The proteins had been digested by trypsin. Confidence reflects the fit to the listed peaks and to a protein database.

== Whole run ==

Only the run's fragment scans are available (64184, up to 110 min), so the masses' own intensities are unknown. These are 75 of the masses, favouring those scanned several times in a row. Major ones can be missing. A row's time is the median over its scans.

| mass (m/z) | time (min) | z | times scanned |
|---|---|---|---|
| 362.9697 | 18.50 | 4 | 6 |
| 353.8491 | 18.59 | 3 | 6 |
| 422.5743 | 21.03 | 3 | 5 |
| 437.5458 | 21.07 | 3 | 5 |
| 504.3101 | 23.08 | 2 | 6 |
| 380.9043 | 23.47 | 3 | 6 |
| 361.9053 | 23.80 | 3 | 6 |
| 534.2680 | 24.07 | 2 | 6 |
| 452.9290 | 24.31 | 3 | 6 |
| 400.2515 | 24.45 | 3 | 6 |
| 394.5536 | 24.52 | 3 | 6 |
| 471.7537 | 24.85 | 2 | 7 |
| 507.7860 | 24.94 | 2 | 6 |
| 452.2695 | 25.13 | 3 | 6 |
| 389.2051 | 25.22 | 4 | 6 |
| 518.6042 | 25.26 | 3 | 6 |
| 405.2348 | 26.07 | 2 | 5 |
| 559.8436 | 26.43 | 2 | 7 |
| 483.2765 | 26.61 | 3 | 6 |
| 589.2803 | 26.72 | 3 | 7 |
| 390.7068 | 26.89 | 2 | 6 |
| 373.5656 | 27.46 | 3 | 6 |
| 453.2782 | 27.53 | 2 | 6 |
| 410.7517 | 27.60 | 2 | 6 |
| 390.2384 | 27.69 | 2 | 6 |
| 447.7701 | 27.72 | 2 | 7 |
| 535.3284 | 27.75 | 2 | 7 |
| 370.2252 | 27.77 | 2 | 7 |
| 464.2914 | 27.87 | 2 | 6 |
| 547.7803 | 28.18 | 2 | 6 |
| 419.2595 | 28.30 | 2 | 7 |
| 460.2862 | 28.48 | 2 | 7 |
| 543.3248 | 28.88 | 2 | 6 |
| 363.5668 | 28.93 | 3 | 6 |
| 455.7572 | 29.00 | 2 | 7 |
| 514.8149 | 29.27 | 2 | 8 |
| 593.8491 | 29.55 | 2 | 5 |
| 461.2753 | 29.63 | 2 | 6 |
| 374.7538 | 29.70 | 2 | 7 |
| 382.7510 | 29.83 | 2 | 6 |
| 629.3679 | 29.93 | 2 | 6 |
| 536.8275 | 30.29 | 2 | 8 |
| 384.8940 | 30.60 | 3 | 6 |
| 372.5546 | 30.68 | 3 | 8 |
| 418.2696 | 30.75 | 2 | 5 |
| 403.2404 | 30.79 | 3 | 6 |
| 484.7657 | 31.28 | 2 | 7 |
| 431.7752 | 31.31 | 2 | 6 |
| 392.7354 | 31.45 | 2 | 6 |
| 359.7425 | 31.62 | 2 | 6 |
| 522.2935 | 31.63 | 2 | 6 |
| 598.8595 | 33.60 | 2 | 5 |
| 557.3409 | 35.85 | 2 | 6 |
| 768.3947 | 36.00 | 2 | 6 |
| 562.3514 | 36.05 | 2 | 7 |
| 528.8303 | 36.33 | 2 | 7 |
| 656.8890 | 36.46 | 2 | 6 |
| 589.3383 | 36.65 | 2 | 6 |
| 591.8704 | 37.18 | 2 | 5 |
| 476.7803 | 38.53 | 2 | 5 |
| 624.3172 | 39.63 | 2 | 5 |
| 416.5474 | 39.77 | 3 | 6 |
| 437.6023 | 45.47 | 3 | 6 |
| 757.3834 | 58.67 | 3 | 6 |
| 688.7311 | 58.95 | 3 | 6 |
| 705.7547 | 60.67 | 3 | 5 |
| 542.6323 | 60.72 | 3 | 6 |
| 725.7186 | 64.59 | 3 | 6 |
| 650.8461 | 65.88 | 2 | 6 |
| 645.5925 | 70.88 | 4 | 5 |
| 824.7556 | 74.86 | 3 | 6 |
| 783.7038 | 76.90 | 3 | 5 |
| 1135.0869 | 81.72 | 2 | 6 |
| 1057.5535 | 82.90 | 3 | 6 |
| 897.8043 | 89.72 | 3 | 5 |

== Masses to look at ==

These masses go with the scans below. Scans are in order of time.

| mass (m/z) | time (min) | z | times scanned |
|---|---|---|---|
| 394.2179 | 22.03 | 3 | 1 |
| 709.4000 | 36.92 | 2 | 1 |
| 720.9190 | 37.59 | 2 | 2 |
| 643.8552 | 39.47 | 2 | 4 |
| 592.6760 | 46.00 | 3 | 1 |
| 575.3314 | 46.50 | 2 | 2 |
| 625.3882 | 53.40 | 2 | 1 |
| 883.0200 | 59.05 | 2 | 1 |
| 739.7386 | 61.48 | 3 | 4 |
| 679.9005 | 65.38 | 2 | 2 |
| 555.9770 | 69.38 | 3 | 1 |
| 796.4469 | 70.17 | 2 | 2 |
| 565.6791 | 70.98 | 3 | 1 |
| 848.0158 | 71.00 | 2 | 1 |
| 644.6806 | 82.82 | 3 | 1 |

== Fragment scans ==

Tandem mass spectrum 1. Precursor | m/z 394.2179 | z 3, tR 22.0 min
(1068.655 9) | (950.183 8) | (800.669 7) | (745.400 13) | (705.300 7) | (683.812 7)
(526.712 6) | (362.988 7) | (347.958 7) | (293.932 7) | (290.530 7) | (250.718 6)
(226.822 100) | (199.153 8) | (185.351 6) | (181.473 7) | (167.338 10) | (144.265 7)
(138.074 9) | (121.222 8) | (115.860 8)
Peptide: no peptide assigned

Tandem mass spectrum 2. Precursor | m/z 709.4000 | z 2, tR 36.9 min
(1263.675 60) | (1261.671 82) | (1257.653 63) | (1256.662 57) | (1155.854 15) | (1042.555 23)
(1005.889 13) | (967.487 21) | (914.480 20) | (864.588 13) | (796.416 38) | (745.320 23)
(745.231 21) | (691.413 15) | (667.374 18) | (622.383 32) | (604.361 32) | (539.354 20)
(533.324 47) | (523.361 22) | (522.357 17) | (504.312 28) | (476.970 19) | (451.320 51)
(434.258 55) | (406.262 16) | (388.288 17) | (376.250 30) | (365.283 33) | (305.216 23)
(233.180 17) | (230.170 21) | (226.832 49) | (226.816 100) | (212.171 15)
Peptide: (+304.21)-AQYEGNK(+304.21) (prob. 95%)
Annotated peaks:
305.216  whole tag
376.250  b1
451.320  y1
504.312  b2
622.383  y3
667.374  b3
796.416  b4
914.480  y5
967.487  b6
1042.555  y6

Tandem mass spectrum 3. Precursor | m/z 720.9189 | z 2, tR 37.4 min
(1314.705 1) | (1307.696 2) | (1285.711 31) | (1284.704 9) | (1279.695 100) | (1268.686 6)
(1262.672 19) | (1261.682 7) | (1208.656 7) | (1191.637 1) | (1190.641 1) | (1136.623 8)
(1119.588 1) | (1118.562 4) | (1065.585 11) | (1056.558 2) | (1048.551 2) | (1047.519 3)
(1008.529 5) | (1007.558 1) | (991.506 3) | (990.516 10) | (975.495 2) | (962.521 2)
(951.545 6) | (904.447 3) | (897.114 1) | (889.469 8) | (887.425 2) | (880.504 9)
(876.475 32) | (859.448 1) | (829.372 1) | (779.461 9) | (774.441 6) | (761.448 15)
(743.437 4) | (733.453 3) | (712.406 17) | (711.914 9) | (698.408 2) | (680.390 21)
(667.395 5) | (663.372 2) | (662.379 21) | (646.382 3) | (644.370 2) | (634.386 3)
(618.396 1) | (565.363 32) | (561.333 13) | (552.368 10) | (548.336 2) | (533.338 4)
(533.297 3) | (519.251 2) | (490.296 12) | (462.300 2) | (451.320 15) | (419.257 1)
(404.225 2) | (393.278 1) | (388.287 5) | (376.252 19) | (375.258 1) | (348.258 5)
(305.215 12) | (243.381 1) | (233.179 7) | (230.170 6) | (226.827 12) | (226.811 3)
Peptide: (+304.21)-ANATVDNK(+304.21) (prob. 99%)
Annotated peaks:
305.215  whole tag
348.258  a1
376.252  b1
451.320  y1
462.300  a2
490.296  b2
533.297  y7^2
533.338  a3
548.336  y2-NH3
561.333  b3
565.363  y2
634.386  a4
644.370  b4-H2O
662.379  b4
680.390  y3
711.914  precursor-H2O^2
712.406  precursor-NH3^2
733.453  a5
743.437  b5-H2O
761.448  b5
779.461  y4
859.448  b6-NH3
876.475  b6
880.504  y5
951.545  y6
962.521  a7
990.516  b7
1048.551  y7-NH3
1065.585  y7

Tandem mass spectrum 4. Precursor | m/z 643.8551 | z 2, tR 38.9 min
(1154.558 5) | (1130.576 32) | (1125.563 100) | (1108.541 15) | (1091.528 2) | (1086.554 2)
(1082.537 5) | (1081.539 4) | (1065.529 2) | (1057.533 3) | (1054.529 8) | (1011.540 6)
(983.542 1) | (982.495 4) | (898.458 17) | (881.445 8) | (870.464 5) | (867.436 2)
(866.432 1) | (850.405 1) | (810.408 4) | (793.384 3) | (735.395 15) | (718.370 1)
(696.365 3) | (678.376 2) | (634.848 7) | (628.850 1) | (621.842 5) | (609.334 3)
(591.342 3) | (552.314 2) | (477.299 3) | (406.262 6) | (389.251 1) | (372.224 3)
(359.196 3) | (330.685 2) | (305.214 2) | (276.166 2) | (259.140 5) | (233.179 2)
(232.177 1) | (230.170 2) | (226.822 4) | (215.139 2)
Peptide: (+304.21)-TANSGYLTR (prob. 99%)
Annotated peaks:
259.140  y2-NH3
276.166  y2
305.214  whole tag
372.224  y3-NH3
389.251  y3
406.262  b1
477.299  b2
552.314  y4
591.342  b3
609.334  y5
634.848  precursor-H2O^2
678.376  b4
696.365  y6
718.370  b5-NH3
735.395  b5
793.384  y7-NH3
810.408  y7
870.464  a6
881.445  y8
898.458  b6
983.542  a7
1011.540  b7

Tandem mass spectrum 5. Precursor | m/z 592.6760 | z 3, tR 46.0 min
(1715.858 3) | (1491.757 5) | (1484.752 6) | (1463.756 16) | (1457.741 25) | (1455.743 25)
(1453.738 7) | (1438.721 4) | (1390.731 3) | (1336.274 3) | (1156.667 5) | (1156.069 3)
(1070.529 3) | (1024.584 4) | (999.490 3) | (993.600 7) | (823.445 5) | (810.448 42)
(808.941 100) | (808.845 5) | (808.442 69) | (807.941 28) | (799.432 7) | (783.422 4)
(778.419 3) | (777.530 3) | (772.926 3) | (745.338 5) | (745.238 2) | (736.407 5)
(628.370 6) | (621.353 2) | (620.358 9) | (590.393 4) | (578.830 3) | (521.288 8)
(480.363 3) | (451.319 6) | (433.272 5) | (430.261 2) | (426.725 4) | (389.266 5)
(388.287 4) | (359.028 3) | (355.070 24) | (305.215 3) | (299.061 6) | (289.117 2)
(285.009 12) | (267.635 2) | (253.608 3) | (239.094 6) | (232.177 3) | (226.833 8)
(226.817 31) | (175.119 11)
Peptide: (+304.21)-SEVYSEAVK(+304.21)R (prob. 90%)
Annotated peaks:
175.119  y1
305.215  whole tag
389.266  y4^2
521.288  b2
578.830  y7^2
590.393  y2-NH3
620.358  b3
628.370  y8^2
777.530  y4
783.422  b4
993.600  y6
999.490  b6
1070.529  b7
1156.667  y7

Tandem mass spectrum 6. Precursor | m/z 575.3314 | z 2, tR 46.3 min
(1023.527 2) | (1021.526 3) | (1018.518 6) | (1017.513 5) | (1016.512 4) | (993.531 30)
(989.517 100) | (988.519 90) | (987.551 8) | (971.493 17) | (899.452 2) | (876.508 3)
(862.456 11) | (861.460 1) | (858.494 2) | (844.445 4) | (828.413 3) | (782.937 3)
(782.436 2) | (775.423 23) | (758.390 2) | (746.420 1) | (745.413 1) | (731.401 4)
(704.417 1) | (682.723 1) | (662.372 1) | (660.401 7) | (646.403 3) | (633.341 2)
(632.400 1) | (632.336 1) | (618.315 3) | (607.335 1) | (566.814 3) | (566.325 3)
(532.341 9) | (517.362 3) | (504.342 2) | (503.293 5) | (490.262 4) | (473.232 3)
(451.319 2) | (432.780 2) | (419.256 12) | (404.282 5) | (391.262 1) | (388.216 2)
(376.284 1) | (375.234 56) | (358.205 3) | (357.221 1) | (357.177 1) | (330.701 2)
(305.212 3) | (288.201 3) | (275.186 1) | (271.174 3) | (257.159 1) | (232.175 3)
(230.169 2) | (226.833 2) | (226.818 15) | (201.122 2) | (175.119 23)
Peptide: (+304.21)-NLQDSLR (prob. 99%)
Annotated peaks:
175.119  y1
271.174  y2-NH3
288.201  y2
305.212  whole tag
357.177  internal LQD
357.221  y3-H2O
358.205  y3-NH3
375.234  y3
391.262  a1
419.256  b1
473.232  y4-NH3
490.262  y4
504.342  a2
532.341  b2
566.325  precursor-H2O^2
566.814  precursor-NH3^2
618.315  y5
632.400  a3
660.401  b3
731.401  y6
775.423  b4
844.445  b5-H2O
862.456  b5

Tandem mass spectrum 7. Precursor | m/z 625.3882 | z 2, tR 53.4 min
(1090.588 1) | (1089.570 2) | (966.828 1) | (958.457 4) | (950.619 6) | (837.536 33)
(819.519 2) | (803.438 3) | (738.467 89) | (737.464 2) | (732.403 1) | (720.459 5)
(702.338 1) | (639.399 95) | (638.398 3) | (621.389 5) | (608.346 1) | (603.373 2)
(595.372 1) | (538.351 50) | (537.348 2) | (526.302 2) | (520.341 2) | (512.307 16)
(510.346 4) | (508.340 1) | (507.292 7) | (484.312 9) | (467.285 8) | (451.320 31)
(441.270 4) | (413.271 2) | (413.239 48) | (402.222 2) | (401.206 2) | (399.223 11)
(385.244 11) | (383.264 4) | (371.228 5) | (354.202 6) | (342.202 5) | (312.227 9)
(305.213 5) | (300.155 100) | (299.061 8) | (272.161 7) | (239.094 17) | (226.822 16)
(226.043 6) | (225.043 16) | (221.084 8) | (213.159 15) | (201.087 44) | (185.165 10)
Peptide: AEVLVVTSK(+304.21) (prob. 99%)
Annotated peaks:
185.165  internal VL-CO
201.087  b2
213.159  internal VL
272.161  a3
300.155  b3
305.213  whole tag
312.227  internal VLV
342.202  internal EVL
385.244  a4
413.239  b4
441.270  internal EVLV
451.320  y1
484.312  a5
512.307  b5
520.341  y2-H2O
538.351  y2
621.389  y3-H2O
639.399  y3
720.459  y4-H2O
738.467  y4
819.519  y5-H2O
837.536  y5
950.619  y6

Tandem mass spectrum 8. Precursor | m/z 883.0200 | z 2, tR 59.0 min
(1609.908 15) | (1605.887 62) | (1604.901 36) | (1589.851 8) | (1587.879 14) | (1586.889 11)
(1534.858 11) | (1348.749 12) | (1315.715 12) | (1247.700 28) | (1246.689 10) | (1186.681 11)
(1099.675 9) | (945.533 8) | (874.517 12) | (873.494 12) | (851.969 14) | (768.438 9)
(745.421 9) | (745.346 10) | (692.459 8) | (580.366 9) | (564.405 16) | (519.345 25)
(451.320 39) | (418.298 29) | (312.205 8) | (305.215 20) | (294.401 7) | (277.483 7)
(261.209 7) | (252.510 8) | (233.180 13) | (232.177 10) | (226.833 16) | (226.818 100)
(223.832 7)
Peptide: (+304.21)-LTPEQAEQIK(+304.21) (prob. 99%)
Annotated peaks:
305.215  whole tag
418.298  b1
451.320  y1
519.345  b2
564.405  y2
692.459  y3
873.494  b5
874.517  precursor-NH3^2
1246.689  y8

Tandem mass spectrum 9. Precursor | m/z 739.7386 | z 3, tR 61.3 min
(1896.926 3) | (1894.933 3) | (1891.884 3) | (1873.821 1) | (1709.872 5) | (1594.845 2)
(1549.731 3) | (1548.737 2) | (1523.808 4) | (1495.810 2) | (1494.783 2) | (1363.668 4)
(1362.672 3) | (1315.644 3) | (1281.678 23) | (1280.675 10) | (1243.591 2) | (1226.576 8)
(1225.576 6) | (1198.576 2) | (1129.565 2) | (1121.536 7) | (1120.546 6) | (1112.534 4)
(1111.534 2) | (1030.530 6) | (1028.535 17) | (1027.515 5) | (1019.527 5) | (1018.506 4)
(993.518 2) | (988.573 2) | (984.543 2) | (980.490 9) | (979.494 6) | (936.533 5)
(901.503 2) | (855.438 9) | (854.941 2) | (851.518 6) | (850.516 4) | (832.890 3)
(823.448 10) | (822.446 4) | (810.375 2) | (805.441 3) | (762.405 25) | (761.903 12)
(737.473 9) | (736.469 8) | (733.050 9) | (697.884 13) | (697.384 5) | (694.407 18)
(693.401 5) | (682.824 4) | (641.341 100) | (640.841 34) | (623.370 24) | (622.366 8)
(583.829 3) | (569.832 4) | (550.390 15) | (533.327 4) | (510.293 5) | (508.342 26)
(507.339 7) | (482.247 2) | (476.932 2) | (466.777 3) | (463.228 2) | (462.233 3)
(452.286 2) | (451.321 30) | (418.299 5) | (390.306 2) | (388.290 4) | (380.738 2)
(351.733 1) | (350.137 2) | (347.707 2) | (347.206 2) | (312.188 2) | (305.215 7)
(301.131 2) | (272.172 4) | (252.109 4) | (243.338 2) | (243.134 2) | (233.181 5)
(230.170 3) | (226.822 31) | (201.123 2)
Peptide: (+304.21)-LRGETASFDIEANGK(+304.21) with an M+1 precursor (prob. 90%)
Annotated peaks:
305.215  whole tag
350.137  internal SFD
380.738  b4^2
390.306  a1
418.299  b1
451.321  y1
466.777  b6^2
508.342  y2
510.293  b7^2
583.829  b8^2
641.341  b9^2
697.884  b10^2
762.405  b11^2
805.441  y5-NH3
854.941  b13^2
855.438  b13^2+i
1281.678  b9
1495.810  a11
1523.808  b11
1594.845  b12

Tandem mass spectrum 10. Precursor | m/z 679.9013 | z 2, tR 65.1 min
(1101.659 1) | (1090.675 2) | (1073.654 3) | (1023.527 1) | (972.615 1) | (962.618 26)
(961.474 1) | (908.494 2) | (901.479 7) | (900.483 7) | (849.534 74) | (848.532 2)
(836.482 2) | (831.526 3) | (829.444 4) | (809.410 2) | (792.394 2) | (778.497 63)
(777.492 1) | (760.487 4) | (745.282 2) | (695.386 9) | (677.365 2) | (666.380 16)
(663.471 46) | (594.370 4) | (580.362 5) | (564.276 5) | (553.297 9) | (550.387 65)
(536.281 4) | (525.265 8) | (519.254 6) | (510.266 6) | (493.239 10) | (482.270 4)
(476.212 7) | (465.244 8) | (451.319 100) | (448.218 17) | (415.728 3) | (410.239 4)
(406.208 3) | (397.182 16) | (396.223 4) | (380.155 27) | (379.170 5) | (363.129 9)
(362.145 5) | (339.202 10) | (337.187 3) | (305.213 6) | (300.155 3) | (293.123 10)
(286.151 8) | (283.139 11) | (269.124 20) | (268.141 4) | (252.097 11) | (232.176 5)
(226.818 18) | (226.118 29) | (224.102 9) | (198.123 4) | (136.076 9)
Peptide: NGPQLADLVK(+304.21) (prob. 99%)
Annotated peaks:
198.123  internal PQ-CO
226.118  internal PQ
252.097  b3-NH3
269.124  b3
283.139  internal GPQ
300.155  internal LAD
305.213  whole tag
339.202  internal PQL
379.170  b4-H2O
380.155  b4-NH3
396.223  internal GPQL
397.182  b4
410.239  internal PQLA
451.319  y1
482.270  a5
493.239  b5-NH3
510.266  b5
525.265  internal PQLAD
550.387  y2
564.276  b6-NH3
594.370  y8^2
663.471  y3
760.487  y4-H2O
778.497  y4
792.394  b8-NH3
809.410  b8
831.526  y5-H2O
849.534  y5
962.618  y6
1073.654  y7-NH3
1090.675  y7

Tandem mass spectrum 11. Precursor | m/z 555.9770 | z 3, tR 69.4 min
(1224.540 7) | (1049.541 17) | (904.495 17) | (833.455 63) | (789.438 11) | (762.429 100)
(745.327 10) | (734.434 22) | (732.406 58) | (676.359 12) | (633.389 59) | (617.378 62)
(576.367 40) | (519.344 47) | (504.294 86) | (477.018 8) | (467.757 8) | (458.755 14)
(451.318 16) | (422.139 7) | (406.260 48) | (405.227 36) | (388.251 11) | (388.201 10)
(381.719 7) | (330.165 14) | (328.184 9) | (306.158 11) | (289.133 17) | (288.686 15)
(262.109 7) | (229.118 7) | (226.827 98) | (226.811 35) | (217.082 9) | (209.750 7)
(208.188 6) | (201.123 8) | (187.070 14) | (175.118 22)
Peptide: (+304.21)-TLGGEATDIVVMR (prob. 99%)
Annotated peaks:
175.118  y1
187.070  internal GE
201.123  internal DI-CO
217.082  internal TD
229.118  internal DI
289.133  y2-NH3
306.158  y2
328.184  internal DIV
330.165  internal TDI
388.201  y3-NH3
405.227  y3
406.260  b1
504.294  y4
519.344  b2
576.367  b3
617.378  y5
633.389  b4
732.406  y6
734.434  a5
762.429  b5
833.455  precursor^2
904.495  y8
1049.541  b8

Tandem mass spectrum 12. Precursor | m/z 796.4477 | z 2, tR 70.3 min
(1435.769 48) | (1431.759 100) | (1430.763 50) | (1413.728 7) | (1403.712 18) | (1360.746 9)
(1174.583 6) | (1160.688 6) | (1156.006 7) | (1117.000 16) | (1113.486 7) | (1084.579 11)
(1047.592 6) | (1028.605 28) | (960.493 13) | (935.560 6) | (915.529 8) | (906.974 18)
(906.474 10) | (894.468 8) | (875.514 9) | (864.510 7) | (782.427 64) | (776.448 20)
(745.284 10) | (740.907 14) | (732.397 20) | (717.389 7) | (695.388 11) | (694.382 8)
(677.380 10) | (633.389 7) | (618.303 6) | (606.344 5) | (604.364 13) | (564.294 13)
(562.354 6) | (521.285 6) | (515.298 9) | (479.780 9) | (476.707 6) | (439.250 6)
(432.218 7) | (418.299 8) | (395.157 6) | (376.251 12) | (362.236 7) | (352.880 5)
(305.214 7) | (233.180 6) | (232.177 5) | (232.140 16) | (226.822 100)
Peptide: (+304.21)-GSDLVVTAIAEGR (prob. 90%)
Annotated peaks:
232.140  y2
305.214  whole tag
362.236  b1
432.218  y4
564.294  b3
677.380  b4
717.389  y7
776.448  b5
875.514  b6
915.529  y9
1028.605  y10
1047.592  b8
1160.688  b9

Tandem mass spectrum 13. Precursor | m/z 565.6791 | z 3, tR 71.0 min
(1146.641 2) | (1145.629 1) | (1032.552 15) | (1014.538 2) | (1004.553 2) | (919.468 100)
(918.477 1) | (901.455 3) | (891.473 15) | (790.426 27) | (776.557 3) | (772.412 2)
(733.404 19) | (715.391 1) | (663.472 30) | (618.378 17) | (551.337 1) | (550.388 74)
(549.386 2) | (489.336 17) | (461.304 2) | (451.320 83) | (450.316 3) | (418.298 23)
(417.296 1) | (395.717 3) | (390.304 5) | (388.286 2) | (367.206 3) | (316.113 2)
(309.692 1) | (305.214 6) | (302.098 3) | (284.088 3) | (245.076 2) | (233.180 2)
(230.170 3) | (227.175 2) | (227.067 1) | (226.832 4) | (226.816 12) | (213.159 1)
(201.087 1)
Peptide: (+304.21)-IAEDGEILVK(+304.21) (prob. 99%)
Annotated peaks:
201.087  internal AE
213.159  internal LV
227.067  internal ED-H2O
227.175  internal IL
245.076  internal ED
284.088  internal EDG-H2O
302.098  internal EDG
305.214  whole tag
316.113  internal AED
390.304  a1
418.298  b1
451.320  y1
489.336  b2
550.388  y2
618.378  b3
663.472  y3
715.391  b4-H2O
733.404  b4
772.412  b5-H2O
776.557  y4
790.426  b5
891.473  a6
901.455  b6-H2O
919.468  b6
1004.553  a7
1014.538  b7-H2O
1032.552  b7
1145.629  b8

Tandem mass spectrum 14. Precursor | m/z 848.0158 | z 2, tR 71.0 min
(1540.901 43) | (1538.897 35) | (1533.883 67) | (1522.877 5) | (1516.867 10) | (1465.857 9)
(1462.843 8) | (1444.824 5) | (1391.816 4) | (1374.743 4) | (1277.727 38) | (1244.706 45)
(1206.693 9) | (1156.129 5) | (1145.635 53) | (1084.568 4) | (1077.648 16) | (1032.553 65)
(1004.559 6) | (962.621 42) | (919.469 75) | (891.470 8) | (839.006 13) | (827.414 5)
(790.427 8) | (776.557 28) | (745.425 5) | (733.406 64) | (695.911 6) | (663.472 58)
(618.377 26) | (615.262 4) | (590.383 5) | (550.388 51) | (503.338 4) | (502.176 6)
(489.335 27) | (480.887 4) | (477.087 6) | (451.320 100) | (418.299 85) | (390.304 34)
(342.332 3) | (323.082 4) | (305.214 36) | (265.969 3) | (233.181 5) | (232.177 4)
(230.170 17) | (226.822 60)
The same neutral mass as scan 13, in a different charge state and at about the same time. Shared peaks include scan 13's b5, b6, b7, b8, y1, y2, y3 and y4.
Peptide: (+304.21)-IAEDGEILVK(+304.21) (prob. 99%)
Annotated peaks:
305.214  whole tag
390.304  a1
418.299  b1
451.320  y1
489.335  b2
550.388  y2
590.383  a3
618.377  b3
663.472  y3
733.406  b4
776.557  y4
790.427  b5
839.006  precursor-H2O^2
891.470  a6
919.469  b6
962.621  y6
1004.559  a7
1032.553  b7
1077.648  y7
1145.635  b8
1206.693  y8
1244.706  b9
1277.727  y9

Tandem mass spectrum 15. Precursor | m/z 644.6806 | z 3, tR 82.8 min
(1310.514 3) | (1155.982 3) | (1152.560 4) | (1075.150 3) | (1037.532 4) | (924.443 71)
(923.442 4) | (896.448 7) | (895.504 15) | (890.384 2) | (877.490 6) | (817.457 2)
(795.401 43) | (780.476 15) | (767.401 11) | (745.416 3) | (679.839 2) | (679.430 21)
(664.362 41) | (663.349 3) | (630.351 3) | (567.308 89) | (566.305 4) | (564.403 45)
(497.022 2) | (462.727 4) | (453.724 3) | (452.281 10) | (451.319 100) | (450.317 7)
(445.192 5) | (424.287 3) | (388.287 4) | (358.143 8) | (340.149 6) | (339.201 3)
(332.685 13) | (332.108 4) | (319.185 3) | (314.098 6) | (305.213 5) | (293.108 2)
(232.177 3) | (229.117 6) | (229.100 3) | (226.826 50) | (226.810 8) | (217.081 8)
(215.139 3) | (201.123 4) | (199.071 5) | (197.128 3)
Peptide: (+304.21)-FDPMEIDTDIK(+304.21) (prob. 99%)
Annotated peaks:
199.071  internal DT-H2O
201.123  internal ID-CO
217.081  internal DT
229.100  internal PM
229.117  internal ID
305.213  whole tag
314.098  internal DTD-H2O
332.108  internal DTD
358.143  internal PME
424.287  a1
445.192  internal IDTD
451.319  y1
452.281  b1
564.403  y2
567.308  b2
664.362  b3
679.430  y3
767.401  a4
780.476  y4
795.401  b4
877.490  y5-H2O
895.504  y5
896.448  a5
924.443  b5
1037.532  b6
1152.560  b7

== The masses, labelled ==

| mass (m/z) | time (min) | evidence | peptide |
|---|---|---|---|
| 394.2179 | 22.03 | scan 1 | unknown |
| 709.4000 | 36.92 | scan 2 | (+304.21)-AQYEGNK(+304.21) |
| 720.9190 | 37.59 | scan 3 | (+304.21)-ANATVDNK(+304.21) |
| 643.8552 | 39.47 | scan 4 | (+304.21)-TANSGYLTR |
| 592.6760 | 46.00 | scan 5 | (+304.21)-SEVYSEAVK(+304.21)R |
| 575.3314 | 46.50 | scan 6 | (+304.21)-NLQDSLR |
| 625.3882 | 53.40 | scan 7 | AEVLVVTSK(+304.21) |
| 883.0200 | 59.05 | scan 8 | (+304.21)-LTPEQAEQIK(+304.21) |
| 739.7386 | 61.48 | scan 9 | (+304.21)-LRGETASFDIEANGK(+304.21) with an M+1 precursor |
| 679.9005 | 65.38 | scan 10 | NGPQLADLVK(+304.21) |
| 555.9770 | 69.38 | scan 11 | (+304.21)-TLGGEATDIVVMR |
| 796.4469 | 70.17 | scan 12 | (+304.21)-GSDLVVTAIAEGR |
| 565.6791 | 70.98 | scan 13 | (+304.21)-IAEDGEILVK(+304.21) |
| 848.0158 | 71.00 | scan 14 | (+304.21)-IAEDGEILVK(+304.21) |
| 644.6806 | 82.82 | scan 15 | (+304.21)-FDPMEIDTDIK(+304.21) |